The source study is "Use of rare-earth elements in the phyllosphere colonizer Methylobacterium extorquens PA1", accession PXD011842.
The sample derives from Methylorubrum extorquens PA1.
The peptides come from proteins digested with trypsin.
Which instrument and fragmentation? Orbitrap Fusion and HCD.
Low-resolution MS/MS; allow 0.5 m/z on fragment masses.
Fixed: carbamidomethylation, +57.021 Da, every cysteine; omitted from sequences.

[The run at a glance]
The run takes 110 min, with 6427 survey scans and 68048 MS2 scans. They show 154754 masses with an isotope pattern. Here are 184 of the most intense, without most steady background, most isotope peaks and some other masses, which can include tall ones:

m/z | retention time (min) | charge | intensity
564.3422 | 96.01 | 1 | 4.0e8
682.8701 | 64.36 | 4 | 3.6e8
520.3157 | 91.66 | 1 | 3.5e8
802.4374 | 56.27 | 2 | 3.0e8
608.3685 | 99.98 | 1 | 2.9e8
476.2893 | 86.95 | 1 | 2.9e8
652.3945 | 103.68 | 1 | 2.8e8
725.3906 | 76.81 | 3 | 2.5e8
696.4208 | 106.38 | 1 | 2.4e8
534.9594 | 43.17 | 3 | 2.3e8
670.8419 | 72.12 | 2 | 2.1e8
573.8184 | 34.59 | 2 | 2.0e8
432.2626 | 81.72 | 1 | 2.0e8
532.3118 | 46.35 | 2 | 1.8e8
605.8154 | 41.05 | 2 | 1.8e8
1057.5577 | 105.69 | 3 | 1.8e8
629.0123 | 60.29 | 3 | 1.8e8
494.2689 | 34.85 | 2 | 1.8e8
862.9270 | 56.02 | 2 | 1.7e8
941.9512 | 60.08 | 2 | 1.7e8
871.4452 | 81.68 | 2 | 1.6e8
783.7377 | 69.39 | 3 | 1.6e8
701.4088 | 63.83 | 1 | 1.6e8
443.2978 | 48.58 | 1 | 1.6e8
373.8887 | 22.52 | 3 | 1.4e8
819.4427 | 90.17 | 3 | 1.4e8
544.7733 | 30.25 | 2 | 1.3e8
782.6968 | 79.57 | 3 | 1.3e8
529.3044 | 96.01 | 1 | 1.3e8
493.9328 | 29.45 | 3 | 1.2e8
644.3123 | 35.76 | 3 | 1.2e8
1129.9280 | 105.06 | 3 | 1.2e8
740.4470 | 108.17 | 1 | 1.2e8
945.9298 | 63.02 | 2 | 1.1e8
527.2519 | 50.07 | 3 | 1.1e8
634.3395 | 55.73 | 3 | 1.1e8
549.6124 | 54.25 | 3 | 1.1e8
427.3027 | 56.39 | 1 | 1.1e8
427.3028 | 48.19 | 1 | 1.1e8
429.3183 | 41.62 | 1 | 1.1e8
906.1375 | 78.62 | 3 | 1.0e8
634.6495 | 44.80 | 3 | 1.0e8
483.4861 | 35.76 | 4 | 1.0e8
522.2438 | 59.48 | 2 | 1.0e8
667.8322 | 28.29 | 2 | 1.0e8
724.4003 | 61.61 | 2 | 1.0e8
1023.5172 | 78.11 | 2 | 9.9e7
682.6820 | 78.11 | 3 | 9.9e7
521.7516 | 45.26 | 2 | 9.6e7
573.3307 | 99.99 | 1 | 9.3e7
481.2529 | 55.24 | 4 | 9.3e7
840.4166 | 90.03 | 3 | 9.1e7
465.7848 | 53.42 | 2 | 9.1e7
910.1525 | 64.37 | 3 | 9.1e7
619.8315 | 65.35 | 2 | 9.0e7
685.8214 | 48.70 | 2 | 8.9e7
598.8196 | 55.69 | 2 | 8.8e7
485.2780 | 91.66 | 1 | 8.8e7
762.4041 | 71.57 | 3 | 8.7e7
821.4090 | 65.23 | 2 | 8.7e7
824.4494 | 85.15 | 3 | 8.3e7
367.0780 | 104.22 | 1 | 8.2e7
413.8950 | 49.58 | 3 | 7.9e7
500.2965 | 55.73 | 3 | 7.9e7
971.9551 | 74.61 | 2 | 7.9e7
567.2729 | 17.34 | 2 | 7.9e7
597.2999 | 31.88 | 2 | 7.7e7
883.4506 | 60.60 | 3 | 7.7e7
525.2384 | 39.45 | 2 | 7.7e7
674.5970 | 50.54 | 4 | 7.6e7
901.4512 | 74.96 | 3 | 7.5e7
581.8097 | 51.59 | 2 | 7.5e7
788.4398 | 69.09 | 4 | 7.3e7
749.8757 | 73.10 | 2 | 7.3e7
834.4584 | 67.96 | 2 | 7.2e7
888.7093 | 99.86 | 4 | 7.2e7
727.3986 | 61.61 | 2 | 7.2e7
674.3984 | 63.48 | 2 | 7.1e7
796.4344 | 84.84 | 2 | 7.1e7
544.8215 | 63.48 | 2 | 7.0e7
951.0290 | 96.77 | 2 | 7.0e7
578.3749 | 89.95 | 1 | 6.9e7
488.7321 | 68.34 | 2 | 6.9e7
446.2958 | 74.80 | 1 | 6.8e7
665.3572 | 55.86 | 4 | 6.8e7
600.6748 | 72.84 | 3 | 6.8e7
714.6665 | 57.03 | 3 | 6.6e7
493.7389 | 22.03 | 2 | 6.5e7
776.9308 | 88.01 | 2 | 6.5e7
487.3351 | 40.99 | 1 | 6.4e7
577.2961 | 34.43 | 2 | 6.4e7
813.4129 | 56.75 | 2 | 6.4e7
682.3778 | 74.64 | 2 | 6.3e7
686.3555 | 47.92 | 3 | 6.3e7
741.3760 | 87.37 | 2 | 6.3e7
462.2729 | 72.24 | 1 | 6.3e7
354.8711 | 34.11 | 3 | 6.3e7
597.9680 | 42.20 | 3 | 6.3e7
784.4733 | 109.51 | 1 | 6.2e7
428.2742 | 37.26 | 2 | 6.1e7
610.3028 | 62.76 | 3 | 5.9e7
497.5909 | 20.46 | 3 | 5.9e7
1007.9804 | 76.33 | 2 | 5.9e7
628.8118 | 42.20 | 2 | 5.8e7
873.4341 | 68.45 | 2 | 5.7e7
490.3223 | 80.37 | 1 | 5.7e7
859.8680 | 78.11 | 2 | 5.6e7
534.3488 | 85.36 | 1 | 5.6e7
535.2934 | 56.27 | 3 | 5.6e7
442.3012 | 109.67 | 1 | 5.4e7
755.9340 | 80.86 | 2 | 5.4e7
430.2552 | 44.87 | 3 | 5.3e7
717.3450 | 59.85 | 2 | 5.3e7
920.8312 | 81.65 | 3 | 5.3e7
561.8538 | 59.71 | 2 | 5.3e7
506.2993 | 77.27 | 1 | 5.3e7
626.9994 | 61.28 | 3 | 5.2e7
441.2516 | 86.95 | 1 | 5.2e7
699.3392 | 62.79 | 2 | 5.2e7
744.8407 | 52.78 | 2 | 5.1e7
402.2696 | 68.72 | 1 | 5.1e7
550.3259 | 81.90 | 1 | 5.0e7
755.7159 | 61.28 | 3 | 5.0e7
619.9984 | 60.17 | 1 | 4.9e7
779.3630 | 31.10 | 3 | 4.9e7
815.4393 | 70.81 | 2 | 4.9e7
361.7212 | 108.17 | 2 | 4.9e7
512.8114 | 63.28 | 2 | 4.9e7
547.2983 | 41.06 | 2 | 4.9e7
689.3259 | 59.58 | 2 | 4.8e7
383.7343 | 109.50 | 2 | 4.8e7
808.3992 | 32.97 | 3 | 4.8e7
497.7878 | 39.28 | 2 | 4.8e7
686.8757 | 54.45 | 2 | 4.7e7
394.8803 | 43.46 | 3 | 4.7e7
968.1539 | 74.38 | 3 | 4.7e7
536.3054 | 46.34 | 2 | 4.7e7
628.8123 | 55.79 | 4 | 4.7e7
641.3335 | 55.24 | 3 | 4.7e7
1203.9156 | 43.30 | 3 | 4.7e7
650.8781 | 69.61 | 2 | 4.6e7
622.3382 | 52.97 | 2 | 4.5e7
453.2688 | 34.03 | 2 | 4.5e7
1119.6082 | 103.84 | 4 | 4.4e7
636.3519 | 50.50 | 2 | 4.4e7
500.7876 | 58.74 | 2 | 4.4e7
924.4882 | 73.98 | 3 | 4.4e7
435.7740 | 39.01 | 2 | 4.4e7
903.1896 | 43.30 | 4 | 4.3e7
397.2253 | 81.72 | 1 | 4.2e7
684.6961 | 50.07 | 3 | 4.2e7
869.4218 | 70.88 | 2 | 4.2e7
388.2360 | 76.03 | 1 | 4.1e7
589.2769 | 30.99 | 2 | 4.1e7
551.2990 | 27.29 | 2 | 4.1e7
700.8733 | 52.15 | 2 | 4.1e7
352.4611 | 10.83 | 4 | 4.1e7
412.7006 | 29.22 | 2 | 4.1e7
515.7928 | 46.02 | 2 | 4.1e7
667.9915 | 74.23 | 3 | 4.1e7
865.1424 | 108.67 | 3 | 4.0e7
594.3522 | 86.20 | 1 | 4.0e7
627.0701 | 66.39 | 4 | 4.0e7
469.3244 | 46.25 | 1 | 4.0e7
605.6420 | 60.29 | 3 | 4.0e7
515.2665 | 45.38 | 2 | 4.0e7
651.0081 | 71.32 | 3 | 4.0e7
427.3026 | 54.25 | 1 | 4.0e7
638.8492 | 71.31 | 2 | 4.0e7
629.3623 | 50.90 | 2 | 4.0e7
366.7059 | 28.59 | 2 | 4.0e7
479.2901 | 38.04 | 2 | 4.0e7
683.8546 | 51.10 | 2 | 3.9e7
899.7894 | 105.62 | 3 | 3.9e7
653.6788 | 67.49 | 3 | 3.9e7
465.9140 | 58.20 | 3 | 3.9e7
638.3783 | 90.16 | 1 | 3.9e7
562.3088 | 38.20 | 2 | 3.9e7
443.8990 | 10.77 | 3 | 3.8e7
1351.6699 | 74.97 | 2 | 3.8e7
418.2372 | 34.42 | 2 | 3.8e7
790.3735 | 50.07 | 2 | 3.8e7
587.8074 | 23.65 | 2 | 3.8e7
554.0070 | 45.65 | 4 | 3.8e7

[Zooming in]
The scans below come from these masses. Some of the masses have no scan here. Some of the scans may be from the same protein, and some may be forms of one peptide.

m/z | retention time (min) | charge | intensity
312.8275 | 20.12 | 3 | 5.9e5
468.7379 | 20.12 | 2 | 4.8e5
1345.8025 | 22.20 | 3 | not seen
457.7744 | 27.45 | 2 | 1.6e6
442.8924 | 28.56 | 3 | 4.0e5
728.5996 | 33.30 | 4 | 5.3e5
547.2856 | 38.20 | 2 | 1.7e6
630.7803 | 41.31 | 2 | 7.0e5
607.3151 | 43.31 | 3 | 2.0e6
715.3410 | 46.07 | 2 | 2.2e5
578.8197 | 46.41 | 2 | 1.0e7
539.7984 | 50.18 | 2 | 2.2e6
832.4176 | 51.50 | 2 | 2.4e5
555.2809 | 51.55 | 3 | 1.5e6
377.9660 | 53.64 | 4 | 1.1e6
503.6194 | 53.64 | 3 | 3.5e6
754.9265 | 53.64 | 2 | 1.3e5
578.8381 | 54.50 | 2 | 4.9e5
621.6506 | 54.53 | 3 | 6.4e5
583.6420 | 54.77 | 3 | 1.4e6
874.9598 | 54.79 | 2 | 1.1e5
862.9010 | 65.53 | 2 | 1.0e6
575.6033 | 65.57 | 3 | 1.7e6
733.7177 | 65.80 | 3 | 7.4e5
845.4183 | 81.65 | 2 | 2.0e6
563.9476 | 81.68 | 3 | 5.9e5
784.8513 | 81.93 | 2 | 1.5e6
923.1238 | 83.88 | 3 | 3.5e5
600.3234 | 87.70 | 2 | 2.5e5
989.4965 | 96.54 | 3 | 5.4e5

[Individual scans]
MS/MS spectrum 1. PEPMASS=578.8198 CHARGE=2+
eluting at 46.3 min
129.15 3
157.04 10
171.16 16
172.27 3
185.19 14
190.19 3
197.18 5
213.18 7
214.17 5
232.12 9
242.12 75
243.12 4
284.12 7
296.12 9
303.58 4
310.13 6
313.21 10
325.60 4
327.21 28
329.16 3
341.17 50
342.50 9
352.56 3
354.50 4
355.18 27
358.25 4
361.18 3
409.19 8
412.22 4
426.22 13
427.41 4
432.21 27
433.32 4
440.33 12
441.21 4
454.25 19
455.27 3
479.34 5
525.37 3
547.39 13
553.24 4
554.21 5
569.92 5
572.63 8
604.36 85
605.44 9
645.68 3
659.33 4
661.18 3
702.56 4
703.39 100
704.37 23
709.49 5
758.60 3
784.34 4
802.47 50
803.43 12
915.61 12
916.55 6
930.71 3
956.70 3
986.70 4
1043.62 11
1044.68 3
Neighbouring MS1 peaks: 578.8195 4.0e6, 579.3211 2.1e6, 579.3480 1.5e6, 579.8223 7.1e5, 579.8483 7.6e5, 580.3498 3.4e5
Peak assignments:
232.12 → y2 +GR
361.18 → y3 +E
432.21 → y4 +A
547.39 → y5 +D
604.36 → y6 +G
703.39 → y7 +V
802.47 → y8 +V
915.61 → y9 +L
986.70 → y10 +A
1043.62 → y11 +G
171.16 → b2 +IG
242.12 → b3 +A
355.18 → b4 +L
454.25 → b5 +V
553.24 → b6 +V
157.04 → y1-18
784.34 → y8-18
327.21 → a4
426.22 → a5
525.37 → a6
569.92 → precursor-18^2+
433.32 → y4 13C
455.27 → b5 13C
605.44 → y6 13C
704.37 → y7 13C
803.43 → y8 13C
916.55 → y9 13C
1044.68 → y11 13C
Top hit: IGALVVGDAEGR (high)

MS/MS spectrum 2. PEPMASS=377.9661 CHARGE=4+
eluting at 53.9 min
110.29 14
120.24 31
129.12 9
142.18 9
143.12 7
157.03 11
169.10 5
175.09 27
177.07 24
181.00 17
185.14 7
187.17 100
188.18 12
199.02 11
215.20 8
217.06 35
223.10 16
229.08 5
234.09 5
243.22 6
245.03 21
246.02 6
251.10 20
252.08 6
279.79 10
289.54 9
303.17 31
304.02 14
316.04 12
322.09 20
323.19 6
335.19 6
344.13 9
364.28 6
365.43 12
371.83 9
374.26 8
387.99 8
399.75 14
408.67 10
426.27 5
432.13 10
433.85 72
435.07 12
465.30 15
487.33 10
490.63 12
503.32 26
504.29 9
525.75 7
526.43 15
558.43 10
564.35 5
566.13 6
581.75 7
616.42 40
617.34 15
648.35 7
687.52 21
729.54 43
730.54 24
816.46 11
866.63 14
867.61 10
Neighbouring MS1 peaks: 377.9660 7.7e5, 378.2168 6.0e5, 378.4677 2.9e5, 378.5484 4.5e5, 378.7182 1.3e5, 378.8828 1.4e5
Peak assignments:
175.09 → y1 +R
303.17 → y2 +K
503.32 → y4 +AE
616.42 → y5 +L
729.54 → y6 +L
365.43 → y6^2+
866.63 → y7 +H
433.85 → y7^2+
490.63 → y8^2+ +I
525.75 → y9^2+ +A
648.35 → y11^2+ +DE
215.20 → b2 +TI
187.17 → a2
504.29 → y4 13C
617.34 → y5 13C
730.54 → y6 13C
Top hit: TIDEAIHLLAEKR (high)

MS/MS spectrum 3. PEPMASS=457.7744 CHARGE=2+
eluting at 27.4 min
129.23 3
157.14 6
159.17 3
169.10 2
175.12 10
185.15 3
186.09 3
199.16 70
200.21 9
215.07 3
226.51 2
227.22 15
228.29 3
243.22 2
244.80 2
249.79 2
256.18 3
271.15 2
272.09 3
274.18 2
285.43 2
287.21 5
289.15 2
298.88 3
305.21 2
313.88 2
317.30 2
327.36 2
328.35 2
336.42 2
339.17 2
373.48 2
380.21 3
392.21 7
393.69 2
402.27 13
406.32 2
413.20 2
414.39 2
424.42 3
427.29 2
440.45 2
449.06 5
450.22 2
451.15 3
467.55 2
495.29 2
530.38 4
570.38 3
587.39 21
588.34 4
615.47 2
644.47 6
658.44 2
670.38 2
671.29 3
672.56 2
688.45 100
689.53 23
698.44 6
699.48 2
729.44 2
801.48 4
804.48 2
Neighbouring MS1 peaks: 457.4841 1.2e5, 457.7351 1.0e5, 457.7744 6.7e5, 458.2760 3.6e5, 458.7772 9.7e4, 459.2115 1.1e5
Peak assignments:
175.12 → y1 +R
289.15 → y2 +N
402.27 → y3 +I
530.38 → y4 +Q
587.39 → y5 +G
688.45 → y6 +T
801.48 → y7 +I
227.22 → b2 +LI
328.35 → b3 +T
157.14 → y1-18
271.15 → y2-18
570.38 → y5-17
199.16 → a2
588.34 → y5 13C
689.53 → y6 13C
Top hit: LITGQINR (high)

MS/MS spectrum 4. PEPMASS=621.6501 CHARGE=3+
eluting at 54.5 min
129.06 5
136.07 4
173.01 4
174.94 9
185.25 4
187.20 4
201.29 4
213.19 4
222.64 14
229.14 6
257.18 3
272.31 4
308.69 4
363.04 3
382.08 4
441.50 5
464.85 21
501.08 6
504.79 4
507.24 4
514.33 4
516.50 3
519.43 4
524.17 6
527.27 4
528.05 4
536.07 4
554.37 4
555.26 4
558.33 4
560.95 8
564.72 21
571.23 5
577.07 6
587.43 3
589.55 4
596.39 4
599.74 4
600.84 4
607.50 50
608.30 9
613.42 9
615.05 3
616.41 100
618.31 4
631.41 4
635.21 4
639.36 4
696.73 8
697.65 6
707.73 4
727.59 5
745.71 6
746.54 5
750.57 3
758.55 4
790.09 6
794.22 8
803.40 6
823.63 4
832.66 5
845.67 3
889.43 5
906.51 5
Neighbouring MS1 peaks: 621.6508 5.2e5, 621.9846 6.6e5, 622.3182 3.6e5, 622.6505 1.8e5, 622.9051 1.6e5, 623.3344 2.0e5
Peak assignments:
174.94 → y1 +R
222.64 → y3^2+ +LR
616.41 → y5 +GD
560.95 → y9^2+
464.85 → y11^3+ +RD
564.72 → y14^3+ +AID
173.01 → b1 +[Carbamyl]-E
906.51 → b7
136.07 → Imm-Y
Top hit: [Carbamyl]-EAIDRDYIVEGDLRR (fairly high)

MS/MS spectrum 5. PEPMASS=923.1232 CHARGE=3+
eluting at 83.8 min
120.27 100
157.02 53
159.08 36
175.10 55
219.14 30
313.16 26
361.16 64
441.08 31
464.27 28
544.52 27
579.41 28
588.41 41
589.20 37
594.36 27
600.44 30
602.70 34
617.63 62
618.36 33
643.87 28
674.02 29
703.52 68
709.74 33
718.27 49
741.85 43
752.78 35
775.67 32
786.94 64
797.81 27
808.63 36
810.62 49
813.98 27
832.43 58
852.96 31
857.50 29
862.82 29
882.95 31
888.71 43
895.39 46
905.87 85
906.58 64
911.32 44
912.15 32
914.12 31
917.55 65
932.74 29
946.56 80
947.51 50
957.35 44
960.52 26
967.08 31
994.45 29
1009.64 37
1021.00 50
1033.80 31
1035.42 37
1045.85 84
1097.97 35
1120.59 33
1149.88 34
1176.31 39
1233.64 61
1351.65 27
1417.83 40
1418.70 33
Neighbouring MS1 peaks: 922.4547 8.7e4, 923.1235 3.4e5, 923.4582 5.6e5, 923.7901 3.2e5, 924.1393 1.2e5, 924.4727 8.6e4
Peak assignments:
175.10 → y1 +R
361.16 → y3 +SV
588.41 → y6 +GGI
703.52 → y7 +D
832.43 → y8 +E
946.56 → y9 +N
1045.85 → y10 +V
888.71 → b8
1233.64 → b11 +TDE
674.02 → b12^2+ +I
1417.83 → b13 +A
709.74 → b13^2+
600.44 → b6-17
617.63 → b11^2+ or b6
917.55 → precursor-18^3+
120.27 → Imm-F
947.51 → y9 13C
1418.70 → b13 13C
Top hit: AIFLGDDRTDEIAFASVNEDGGISVR (high)

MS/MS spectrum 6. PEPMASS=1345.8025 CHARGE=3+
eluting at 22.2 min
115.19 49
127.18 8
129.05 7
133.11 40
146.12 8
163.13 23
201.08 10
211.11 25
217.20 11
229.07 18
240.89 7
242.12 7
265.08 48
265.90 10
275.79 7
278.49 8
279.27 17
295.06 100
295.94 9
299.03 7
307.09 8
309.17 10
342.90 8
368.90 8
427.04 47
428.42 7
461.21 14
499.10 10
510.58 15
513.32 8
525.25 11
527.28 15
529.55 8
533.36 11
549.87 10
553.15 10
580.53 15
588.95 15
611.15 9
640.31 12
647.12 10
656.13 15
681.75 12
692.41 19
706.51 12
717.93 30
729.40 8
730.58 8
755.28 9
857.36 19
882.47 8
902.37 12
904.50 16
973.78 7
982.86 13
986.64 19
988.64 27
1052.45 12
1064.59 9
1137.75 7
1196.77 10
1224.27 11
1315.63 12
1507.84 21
Peak assignments: none made
Top hit: no peptide assigned

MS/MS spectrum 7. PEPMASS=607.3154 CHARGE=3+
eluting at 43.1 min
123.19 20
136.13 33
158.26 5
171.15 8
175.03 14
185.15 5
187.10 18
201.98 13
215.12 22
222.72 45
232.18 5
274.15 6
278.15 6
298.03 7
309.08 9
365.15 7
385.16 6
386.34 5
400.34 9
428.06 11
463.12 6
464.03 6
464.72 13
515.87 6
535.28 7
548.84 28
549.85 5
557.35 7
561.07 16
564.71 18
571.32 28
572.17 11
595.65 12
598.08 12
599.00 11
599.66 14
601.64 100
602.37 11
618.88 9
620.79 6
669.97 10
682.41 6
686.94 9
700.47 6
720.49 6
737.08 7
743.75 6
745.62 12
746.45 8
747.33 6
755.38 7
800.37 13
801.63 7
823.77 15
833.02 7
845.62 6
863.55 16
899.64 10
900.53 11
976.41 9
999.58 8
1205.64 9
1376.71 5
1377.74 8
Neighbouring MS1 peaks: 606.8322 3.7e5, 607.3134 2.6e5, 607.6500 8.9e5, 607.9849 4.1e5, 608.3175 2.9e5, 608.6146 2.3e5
Relative to scan 4, this peptide measures about 43.00 Da lighter. Shared peaks include that scan's y1, y3^2+, y9^2+, y11^3+ and y14^3+. Moved by the same mass: scan 4's b7 to 863.55.
Peak assignments:
175.03 → y1 +R
222.72 → y3^2+ +LR
309.08 → y5^2+ +GD
561.07 → y9^2+
464.72 → y11^3+ +RD
564.71 → y14^3+ +AID
700.47 → b6
863.55 → b7 +Y
976.41 → b8 +I
1376.71 → b12
823.77 → b14^2+ +LR
158.26 → y1-17
801.63 → y13-18^2+
682.41 → b6-18
557.35 → a5
745.62 → y6 or b13^2+
601.64 → precursor-18^3+
136.13 → Imm-Y
Top hit: EAIDRDYIVEGDLRR (high)

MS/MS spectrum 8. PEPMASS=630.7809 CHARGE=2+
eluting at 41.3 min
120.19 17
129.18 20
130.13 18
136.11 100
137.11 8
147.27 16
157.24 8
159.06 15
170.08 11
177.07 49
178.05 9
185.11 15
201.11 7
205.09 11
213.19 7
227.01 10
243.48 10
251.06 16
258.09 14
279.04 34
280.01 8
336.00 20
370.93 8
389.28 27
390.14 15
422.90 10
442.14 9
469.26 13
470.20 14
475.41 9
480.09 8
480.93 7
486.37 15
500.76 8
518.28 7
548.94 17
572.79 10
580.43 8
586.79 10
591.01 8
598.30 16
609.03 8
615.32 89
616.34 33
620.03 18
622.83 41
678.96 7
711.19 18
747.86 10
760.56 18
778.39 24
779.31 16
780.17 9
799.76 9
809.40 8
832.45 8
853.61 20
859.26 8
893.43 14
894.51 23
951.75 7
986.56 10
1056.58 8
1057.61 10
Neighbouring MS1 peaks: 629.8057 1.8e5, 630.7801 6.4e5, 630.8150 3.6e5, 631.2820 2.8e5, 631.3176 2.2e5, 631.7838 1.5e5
Peak assignments:
147.27 → y1 +K
389.28 → y4 +GGQ
518.28 → y5 +E
615.32 → y6 +P
778.39 → y7 +Y
893.43 → y8 +D
1056.58 → y9 +Y
205.09 → b2 +GF
986.56 → b9
129.18 → y1-18
258.09 → y2-17
598.30 → y6-17
177.07 → a2
120.19 → Imm-F
136.11 → Imm-Y
616.34 → y6 13C
Top hit: GFYDYPEGGQK (high)

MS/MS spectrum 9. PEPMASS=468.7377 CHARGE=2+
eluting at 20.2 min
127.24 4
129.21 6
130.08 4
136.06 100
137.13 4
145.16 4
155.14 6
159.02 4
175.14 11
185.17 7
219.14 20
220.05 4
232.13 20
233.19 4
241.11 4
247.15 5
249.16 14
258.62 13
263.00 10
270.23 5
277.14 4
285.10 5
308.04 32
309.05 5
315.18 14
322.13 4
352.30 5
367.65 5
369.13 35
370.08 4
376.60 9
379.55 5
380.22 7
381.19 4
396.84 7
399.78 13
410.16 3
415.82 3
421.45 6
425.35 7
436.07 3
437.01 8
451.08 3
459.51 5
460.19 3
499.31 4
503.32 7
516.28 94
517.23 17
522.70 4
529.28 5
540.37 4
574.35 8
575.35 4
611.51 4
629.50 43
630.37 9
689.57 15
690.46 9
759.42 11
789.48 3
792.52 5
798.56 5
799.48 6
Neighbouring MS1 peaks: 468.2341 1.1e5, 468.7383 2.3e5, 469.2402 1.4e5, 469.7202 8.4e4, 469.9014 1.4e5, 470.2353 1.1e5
Peak assignments:
175.14 → y1 +R
232.13 → y2 +G
369.13 → y3 +H
516.28 → y4 +F
258.62 → y4^2+
629.50 → y5 +I
315.18 → y5^2+
145.16 → b2 +SG
308.04 → b3 +Y
499.31 → y4-17
136.06 → Imm-Y
370.08 → y3 13C
517.23 → y4 13C
630.37 → y5 13C
Top hit: SGYIFHGR (high)

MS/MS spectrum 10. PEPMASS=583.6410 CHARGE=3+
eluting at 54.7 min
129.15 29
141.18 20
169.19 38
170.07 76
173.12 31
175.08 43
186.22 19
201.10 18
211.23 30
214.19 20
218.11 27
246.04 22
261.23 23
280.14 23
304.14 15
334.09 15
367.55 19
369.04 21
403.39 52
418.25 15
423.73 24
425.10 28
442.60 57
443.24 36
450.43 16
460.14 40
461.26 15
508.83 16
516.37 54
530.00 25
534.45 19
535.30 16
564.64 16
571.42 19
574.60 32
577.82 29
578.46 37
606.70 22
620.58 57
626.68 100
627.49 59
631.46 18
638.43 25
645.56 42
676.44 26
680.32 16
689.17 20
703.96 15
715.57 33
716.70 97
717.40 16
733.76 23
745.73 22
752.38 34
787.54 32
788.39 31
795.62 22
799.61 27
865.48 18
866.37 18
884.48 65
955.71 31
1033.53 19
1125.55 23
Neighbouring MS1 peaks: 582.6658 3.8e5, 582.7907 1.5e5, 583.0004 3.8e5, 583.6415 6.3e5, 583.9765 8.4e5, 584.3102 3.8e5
Peak assignments:
175.08 → y1 +R
304.14 → y2 +E
403.39 → y3 +V
516.37 → y4 +I
645.56 → y5 +E
716.70 → y6 +A
787.54 → y7 +A
884.48 → y8 +P
443.24 → y8^2+
955.71 → y9 +A
752.38 → y15^2+
246.04 → b2 +NM
865.48 → b9
1033.53 → b11 +PA
218.11 → a2
577.82 → precursor-18^3+
Top hit: NMGLAHAVAPAAEIVER (high)

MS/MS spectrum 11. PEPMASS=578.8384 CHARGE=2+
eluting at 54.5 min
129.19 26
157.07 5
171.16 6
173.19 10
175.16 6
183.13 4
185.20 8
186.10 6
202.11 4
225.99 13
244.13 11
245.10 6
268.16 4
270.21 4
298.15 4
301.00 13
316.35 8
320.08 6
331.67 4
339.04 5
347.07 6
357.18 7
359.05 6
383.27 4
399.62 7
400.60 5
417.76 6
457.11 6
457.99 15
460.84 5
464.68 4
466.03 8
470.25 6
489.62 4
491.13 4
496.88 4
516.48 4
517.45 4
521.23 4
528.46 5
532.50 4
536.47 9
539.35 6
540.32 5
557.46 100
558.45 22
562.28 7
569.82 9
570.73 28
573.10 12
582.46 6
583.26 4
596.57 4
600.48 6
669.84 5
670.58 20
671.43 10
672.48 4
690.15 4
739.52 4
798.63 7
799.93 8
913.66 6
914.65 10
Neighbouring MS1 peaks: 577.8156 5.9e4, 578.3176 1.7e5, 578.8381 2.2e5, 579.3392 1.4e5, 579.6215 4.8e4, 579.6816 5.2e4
Peak assignments:
175.16 → y1 +R
600.48 → y5
301.00 → y5^2+
173.19 → b2 +AT
557.46 → b6
670.58 → b7 +L
798.63 → b8 +K
539.35 → b6-18
569.82 → precursor-18^2+
558.45 → b6 13C
Top hit: ATTPDALKALR (very low)

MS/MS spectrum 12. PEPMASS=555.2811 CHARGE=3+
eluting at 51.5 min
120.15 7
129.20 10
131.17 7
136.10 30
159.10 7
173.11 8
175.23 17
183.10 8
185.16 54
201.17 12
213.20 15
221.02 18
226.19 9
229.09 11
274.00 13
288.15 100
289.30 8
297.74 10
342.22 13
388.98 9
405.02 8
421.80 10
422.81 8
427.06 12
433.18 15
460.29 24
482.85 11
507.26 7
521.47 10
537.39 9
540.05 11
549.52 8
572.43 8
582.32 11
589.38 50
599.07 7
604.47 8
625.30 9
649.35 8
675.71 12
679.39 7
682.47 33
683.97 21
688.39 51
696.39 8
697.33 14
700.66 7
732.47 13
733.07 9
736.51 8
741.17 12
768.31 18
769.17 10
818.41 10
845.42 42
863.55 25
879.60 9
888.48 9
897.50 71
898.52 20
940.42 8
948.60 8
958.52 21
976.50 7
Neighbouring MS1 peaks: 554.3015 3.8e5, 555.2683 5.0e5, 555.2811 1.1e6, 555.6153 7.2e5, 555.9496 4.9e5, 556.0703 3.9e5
Compared with scan 7, the neutral mass is about 156.10 Da lighter. The peaks in common include that scan's b7, b8 and y1. Moved by the same mass, divided by the ion's charge: scan 7's y9^2+ to 482.85 (y8^2+ here).
Peak assignments:
175.23 → y1 +R
288.15 → y2 +L
460.29 → y4 +GD
589.38 → y5 +E
688.39 → y6 +V
482.85 → y8^2+ +YI
732.47 → y12^2+
768.31 → y13^2+ +A
201.17 → b2 +EA
863.55 → b7
976.50 → b8 +I
572.43 → y5-17
183.10 → b2-18
682.47 → b6-18
845.42 → b7-18
958.52 → b8-18
736.51 → b13-18^2+
173.11 → a2
549.52 → precursor-18^3+
136.10 → Imm-Y
Top hit: EAIDRDYIVEGDLR (high)

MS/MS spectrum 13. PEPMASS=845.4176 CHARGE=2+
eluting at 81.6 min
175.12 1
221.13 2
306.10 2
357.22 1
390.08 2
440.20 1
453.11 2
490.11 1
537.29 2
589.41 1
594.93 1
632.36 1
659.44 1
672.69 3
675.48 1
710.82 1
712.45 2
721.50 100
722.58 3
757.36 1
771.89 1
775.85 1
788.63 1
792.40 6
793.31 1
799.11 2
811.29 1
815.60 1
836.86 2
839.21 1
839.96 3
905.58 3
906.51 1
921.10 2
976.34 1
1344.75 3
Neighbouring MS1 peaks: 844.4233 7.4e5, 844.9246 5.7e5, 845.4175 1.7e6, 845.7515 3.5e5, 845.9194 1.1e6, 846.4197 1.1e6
Peak assignments:
721.50 → y7
792.40 → y8 +A
905.58 → y9 +L
1344.75 → y13
722.58 → y7 13C
793.31 → y8 13C
906.51 → y9 13C
Top hit: FTPPDNLLAMAESGAR (high)

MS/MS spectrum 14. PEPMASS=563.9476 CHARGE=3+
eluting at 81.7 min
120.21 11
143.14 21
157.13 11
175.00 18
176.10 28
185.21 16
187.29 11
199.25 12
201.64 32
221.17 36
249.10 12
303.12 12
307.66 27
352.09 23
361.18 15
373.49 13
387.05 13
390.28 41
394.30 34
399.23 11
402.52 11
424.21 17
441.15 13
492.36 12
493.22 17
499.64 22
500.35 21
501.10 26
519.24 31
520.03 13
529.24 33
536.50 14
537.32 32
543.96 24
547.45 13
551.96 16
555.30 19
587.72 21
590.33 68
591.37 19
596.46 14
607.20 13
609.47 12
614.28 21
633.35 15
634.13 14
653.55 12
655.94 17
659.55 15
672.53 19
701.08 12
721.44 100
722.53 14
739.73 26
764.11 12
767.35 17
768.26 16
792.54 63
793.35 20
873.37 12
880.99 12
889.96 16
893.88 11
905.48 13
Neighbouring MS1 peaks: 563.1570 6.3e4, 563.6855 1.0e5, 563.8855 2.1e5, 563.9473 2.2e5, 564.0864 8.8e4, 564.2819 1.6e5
Same neutral mass as scan 13, at another charge and at about the same time. Recurring here: scan 13's y7, y8 and y9.
Peak assignments:
175.00 → y1 +R
303.12 → y3 +GA
390.28 → y4 +S
519.24 → y5 +E
590.33 → y6 +A
721.44 → y7 +M
792.54 → y8 +A
905.48 → y9 +L
249.10 → b2 +FT
767.35 → b7-18
221.17 → a2
120.21 → Imm-F
591.37 → y6 13C
722.53 → y7 13C
793.35 → y8 13C
Top hit: FTPPDNLLAMAESGAR (high)

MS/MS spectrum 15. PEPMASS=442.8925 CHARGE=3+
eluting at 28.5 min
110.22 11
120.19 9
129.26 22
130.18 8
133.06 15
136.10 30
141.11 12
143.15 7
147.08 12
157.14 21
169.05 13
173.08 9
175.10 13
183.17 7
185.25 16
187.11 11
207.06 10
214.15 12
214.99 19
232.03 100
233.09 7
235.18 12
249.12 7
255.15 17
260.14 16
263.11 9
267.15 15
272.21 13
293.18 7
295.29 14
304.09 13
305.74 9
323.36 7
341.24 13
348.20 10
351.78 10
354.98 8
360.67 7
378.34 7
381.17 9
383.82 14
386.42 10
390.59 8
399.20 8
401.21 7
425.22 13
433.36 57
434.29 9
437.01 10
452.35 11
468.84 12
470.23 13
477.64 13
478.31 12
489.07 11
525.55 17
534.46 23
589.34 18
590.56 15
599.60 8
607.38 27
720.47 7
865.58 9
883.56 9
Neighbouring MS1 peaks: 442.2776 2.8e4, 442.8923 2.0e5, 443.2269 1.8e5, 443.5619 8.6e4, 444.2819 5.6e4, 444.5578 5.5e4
Peak assignments:
147.08 → y1 +K
341.24 → y3 +GH
470.23 → y4 +E
883.56 → y7 +YIH
534.46 → y9^2+ +LA
260.14 → b2 +CV
267.15 → y2-17
323.36 → y3-18
452.35 → y4-18
433.36 → y7-18^2+
133.06 → a1
232.03 → a2
304.09 → y5^2+ or b5^2+
351.78 → b6-18^2+ or y6-18^2+
589.34 → b5-18 or y5-18
607.38 → y5 or b5
437.01 → precursor-18^3+
110.22 → Imm-H
136.10 → Imm-Y
Top hit: CVLAYIHEGHK (high)

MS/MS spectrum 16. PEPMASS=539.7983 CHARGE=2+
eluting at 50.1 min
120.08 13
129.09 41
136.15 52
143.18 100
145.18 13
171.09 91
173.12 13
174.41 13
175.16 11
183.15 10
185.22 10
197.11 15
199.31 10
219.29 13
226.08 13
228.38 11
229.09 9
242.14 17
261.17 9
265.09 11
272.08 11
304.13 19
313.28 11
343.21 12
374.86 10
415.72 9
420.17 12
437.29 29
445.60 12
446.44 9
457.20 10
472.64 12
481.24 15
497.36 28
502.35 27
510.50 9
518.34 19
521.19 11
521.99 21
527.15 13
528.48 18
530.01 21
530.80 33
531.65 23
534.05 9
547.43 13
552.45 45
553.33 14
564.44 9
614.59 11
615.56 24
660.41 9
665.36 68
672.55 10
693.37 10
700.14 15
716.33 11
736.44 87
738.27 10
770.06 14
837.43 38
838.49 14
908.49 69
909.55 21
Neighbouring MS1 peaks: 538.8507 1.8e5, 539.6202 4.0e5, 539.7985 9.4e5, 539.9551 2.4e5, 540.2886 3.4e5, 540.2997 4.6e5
Peak assignments:
175.16 → y1 +R
437.29 → y3 +YV
552.45 → y4 +D
665.36 → y5 +L
736.44 → y6 +A
837.43 → y7 +T
908.49 → y8 +A
171.09 → b2 +AV
242.14 → b3 +A
343.21 → b4 +T
143.18 → a2
530.80 → precursor-18^2+
136.15 → Imm-Y
553.33 → y4 13C
838.49 → y7 13C
909.55 → y8 13C
Top hit: AVATALDYVR (high)

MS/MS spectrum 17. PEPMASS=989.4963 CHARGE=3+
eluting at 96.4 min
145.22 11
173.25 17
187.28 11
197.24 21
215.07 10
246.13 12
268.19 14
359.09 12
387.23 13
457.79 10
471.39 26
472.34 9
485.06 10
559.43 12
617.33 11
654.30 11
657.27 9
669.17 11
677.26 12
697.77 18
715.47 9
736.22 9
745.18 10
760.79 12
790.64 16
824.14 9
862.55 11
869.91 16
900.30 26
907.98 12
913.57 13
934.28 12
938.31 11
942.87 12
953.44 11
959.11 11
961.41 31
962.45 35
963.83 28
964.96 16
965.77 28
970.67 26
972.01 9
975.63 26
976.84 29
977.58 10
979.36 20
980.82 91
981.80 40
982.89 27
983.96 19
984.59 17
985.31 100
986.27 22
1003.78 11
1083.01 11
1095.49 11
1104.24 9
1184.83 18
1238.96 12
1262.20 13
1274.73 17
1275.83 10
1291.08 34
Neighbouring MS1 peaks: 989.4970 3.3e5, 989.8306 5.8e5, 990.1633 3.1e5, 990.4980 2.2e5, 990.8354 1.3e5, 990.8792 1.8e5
Peak assignments:
246.13 → y2 +VK
471.39 → y4 +PK
715.47 → y6 +ED
862.55 → y7 +F
961.41 → y8 +V
1274.73 → y11 +IEA
1184.83 → y21^2+
1291.08 → y23^2+ +PD
215.07 → b2 +IT
387.23 → b4 +AT
197.24 → b2-18
268.19 → b3-18
959.11 → b18-18^2+
1003.78 → b19^2+ or b10
472.34 → y4 13C
1275.83 → y11 13C
Top hit: ITATPDYGALSDCDLVIEAVFEDPKVK (fairly high)

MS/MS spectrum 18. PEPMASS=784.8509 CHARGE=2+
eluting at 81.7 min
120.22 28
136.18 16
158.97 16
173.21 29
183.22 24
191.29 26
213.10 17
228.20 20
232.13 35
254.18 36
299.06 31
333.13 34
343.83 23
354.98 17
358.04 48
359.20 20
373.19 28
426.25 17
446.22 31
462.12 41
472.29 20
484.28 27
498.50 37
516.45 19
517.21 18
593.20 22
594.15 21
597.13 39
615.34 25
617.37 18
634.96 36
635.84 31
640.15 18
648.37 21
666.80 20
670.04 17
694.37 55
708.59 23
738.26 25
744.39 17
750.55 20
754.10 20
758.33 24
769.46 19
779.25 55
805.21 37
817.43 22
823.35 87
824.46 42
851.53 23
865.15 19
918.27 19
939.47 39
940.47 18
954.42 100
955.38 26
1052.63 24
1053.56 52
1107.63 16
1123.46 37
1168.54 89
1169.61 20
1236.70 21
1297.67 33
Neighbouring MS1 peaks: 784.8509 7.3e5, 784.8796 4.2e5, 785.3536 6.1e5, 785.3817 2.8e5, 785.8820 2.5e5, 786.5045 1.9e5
Peak assignments:
232.13 → y2 +GR
462.12 → y4 +TE
593.20 → y5 +M
694.37 → y6 +T
823.35 → y7 +E
954.42 → y8 +M
1053.56 → y9 +V
1168.54 → y10 +D
1297.67 → y11 +E
158.97 → b2 +AS
615.34 → b6
1107.63 → b10
254.18 → b3-18
373.19 → a4
824.46 → y7 13C
955.38 → y8 13C
1169.61 → y10 13C
Top hit: ASIEDVMETMTEGR (high)

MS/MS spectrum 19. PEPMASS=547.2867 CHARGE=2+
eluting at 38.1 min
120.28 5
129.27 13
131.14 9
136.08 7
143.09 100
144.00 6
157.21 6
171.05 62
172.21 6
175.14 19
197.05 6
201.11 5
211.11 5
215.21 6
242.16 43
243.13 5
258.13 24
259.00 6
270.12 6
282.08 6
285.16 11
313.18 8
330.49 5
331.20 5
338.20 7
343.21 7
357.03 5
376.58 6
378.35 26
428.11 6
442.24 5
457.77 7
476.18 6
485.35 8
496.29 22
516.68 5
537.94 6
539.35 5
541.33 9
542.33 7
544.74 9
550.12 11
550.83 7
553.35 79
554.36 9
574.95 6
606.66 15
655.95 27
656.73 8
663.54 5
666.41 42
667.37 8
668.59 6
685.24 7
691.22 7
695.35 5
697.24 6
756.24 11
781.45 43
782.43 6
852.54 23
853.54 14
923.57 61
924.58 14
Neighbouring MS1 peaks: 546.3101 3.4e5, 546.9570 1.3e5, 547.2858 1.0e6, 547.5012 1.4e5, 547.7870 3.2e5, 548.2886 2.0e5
Peak assignments:
175.14 → y1 +R
338.20 → y2 +Y
496.29 → y4 +SA
553.35 → y5 +G
666.41 → y6 +L
781.45 → y7 +D
852.54 → y8 +A
923.57 → y9 +A
171.05 → b2 +AV
242.16 → b3 +A
313.18 → b4 +A
428.11 → b5 +D
541.33 → b6 +L
685.24 → b8 +GS
157.21 → y1-18
143.09 → a2
285.16 → a4
136.08 → Imm-Y
554.36 → y5 13C
782.43 → y7 13C
853.54 → y8 13C
924.58 → y9 13C
Top hit: AVAADLGSAYR (high)

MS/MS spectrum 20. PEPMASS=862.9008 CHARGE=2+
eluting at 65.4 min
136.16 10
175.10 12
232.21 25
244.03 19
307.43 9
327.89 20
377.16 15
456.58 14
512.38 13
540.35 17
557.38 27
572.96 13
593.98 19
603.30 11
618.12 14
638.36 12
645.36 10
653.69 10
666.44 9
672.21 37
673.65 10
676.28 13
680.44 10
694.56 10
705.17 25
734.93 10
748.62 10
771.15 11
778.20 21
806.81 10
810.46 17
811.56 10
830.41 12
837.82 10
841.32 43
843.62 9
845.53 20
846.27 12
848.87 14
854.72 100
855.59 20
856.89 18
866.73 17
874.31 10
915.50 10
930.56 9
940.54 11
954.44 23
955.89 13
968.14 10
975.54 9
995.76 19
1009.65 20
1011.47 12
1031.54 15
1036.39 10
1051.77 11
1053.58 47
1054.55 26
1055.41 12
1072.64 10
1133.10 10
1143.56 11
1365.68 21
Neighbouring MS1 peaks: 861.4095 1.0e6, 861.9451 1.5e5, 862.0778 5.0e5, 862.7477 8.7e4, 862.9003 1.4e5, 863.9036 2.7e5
Compared with scan 18, this peptide measures about 156.10 Da heavier. The peaks in common include that scan's y2, y8 and y9.
Peak assignments:
175.10 → y1 +R
232.21 → y2 +G
954.44 → y8
1053.58 → y9 +V
557.38 → b5
672.21 → b6 +D
1031.54 → b9 +VME
540.35 → b5-17
1054.55 → y9 13C
Top hit: RASIEDVMETMTEGR (fairly high)

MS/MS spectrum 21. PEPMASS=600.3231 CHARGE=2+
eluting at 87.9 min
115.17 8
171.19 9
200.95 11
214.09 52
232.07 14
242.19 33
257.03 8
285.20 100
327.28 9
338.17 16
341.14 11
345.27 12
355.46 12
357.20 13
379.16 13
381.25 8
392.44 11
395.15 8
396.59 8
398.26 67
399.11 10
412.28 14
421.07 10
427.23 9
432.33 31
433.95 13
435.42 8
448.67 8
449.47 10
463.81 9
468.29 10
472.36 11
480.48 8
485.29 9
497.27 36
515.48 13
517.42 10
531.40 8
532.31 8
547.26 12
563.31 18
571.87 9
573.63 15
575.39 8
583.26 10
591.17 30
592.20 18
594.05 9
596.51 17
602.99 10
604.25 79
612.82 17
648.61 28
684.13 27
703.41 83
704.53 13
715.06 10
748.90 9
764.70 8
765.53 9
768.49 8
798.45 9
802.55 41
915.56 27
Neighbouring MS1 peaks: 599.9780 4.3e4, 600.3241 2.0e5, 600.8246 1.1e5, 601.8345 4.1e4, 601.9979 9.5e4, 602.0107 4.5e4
Against scan 1, the neutral mass is about 43.01 Da heavier. The peaks in common include that scan's y2, y4, y5, y6, y7, y8 and y9. Moved by the same mass: that scan's b2 to 214.09, b3 to 285.20, b4 to 398.26, b5 to 497.27, b6 to 596.51.
Peak assignments:
232.07 → y2 +GR
432.33 → y4 +AE
547.26 → y5 +D
604.25 → y6 +G
703.41 → y7 +V
802.55 → y8 +V
915.56 → y9 +L
214.09 → b2 +[Carbamyl]-IG
285.20 → b3 +A
398.26 → b4 +L
497.27 → b5 +V
596.51 → b6 +V
768.49 → b8 +GD
381.25 → b4-17
257.03 → a3
591.17 → precursor-18^2+
399.11 → b4 13C
704.53 → y7 13C
Top hit: [Carbamyl]-IGALVVGDAEGR (fairly high)

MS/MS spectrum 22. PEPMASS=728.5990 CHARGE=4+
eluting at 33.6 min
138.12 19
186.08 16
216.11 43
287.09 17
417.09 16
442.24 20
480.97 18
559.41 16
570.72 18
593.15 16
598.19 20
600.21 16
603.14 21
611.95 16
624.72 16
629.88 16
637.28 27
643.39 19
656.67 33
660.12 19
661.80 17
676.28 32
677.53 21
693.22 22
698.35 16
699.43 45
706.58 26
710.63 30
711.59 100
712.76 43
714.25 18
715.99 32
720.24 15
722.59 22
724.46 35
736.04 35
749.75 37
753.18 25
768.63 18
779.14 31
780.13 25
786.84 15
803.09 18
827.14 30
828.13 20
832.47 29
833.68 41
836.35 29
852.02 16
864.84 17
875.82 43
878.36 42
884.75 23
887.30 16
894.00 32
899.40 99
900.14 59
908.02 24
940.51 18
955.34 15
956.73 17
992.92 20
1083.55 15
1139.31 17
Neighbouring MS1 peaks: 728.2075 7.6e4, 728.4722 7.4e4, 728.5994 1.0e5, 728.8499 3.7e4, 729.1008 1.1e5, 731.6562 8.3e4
Peak assignments: none made
Top hit: no peptide assigned

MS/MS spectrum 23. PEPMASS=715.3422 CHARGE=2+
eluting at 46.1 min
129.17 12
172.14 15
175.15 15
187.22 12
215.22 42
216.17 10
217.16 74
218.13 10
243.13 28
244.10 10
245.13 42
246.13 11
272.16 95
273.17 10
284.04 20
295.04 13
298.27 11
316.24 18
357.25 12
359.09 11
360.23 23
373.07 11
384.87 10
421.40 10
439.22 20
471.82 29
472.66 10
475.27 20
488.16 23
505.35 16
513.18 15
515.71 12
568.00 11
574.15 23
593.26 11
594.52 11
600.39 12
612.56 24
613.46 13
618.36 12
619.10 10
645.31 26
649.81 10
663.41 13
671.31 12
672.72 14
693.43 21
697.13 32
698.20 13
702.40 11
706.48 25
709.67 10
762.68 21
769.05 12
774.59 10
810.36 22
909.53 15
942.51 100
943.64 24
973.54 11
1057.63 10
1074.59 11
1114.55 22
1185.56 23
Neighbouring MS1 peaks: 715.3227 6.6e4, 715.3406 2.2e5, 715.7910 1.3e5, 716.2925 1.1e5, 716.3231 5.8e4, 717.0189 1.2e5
Peak assignments:
175.15 → y1 +R
360.23 → y3 +QG
475.27 → y4 +D
645.31 → y6 +AV
942.51 → y9 +PAE
471.82 → y9^2+
1057.63 → y10 +D
1114.55 → y11 +G
1185.56 → y12 +A
593.26 → y12^2+
649.81 → y13^2+ +L
245.13 → b2 +ML
316.24 → b3 +A
373.07 → b4 +G
488.16 → b5 +D
215.22 → y2-17
298.27 → b3-18
217.16 → a2
706.48 → precursor-18^2+
943.64 → y9 13C
Top hit: MLAGDPAEAVDQGR (high)

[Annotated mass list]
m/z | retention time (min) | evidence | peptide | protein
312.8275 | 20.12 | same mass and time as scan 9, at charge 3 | SGYIFHGR | rplR
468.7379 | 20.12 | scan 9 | SGYIFHGR | rplR
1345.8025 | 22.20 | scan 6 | unknown | -
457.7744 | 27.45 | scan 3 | LITGQINR | enoyl-CoA hydratase (A0A2N9AP60)
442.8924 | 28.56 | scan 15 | CVLAYIHEGHK | enoyl-CoA hydratase (A0A2N9AP60)
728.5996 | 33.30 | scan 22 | unknown | -
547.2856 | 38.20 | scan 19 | AVAADLGSAYR | otsB
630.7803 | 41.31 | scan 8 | GFYDYPEGGQK | enoyl-CoA hydratase (A0A2N9AP60)
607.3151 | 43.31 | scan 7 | EAIDRDYIVEGDLRR | rpsM
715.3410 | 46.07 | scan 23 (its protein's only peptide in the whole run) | MLAGDPAEAVDQGR | AI-2E family transporter (A0AAX3WD98) (rests on one peptide)
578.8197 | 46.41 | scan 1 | IGALVVGDAEGR | CBS domain-containing protein (A0AAX3WL81)
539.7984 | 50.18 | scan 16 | AVATALDYVR | enoyl-CoA hydratase (A0A2N9AP60)
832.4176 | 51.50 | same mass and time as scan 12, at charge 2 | EAIDRDYIVEGDLR | rpsM
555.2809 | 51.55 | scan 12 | EAIDRDYIVEGDLR | rpsM
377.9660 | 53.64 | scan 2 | TIDEAIHLLAEKR | CBS domain-containing protein (A0AAX3WL81)
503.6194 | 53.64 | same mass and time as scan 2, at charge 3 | TIDEAIHLLAEKR | CBS domain-containing protein (A0AAX3WL81)
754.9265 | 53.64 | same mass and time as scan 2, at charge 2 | TIDEAIHLLAEKR | CBS domain-containing protein (A0AAX3WL81)
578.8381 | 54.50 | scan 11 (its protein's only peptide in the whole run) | ATTPDALKALR (only a guess) | cadA, if the peptide is right (rests on one peptide)
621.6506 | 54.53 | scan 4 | [Carbamyl]-EAIDRDYIVEGDLRR | rpsM
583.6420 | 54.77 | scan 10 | NMGLAHAVAPAAEIVER | a variant or close relative of enoyl-CoA hydratase (A0A2N9AP60)
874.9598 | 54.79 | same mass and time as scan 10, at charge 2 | NMGLAHAVAPAAEIVER | a variant or close relative of enoyl-CoA hydratase (A0A2N9AP60)
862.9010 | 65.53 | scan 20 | RASIEDVMETMTEGR | CBS domain-containing protein (A0AAX3WL81)
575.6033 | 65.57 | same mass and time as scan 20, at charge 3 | RASIEDVMETMTEGR | CBS domain-containing protein (A0AAX3WL81)
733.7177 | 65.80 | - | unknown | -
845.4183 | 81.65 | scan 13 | FTPPDNLLAMAESGAR | enoyl-CoA hydratase (A0A2N9AP60)
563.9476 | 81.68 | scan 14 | FTPPDNLLAMAESGAR | enoyl-CoA hydratase (A0A2N9AP60)
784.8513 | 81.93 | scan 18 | ASIEDVMETMTEGR | CBS domain-containing protein (A0AAX3WL81)
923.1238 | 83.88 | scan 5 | AIFLGDDRTDEIAFASVNEDGGISVR | otsB
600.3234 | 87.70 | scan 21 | [Carbamyl]-IGALVVGDAEGR | CBS domain-containing protein (A0AAX3WL81)
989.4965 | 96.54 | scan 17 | ITATPDYGALSDCDLVIEAVFEDPKVK | enoyl-CoA hydratase (A0A2N9AP60)

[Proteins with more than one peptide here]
- Scans 1, 2, 18, 20 and 21: 4 peptides of CBS domain-containing protein (KEC54_12770, A0AAX3WL81, Methylorubrum extorquens). These scans cover residues 22-46 and 86-100 of its 143 residues.
- Scans 3, 8, 10, 13, 14, 15, 16 and 17: 7 peptides of enoyl-CoA hydratase (TK0001_2491, A0A2N9AP60, Methylorubrum extorquens) or of its close relatives.
- Scans 4, 7 and 12: 2 peptides of Small ribosomal subunit protein uS13 (rpsM, A9W4R8, Methylorubrum extorquens). These scans cover residues 58-72 of its 122 residues.
- Scans 5 and 19: 2 peptides of Trehalose 6-phosphate phosphatase (otsB, A0AAX3WDP8, Methylorubrum extorquens). These scans cover residues 142-152 and 187-212 of its 251 residues.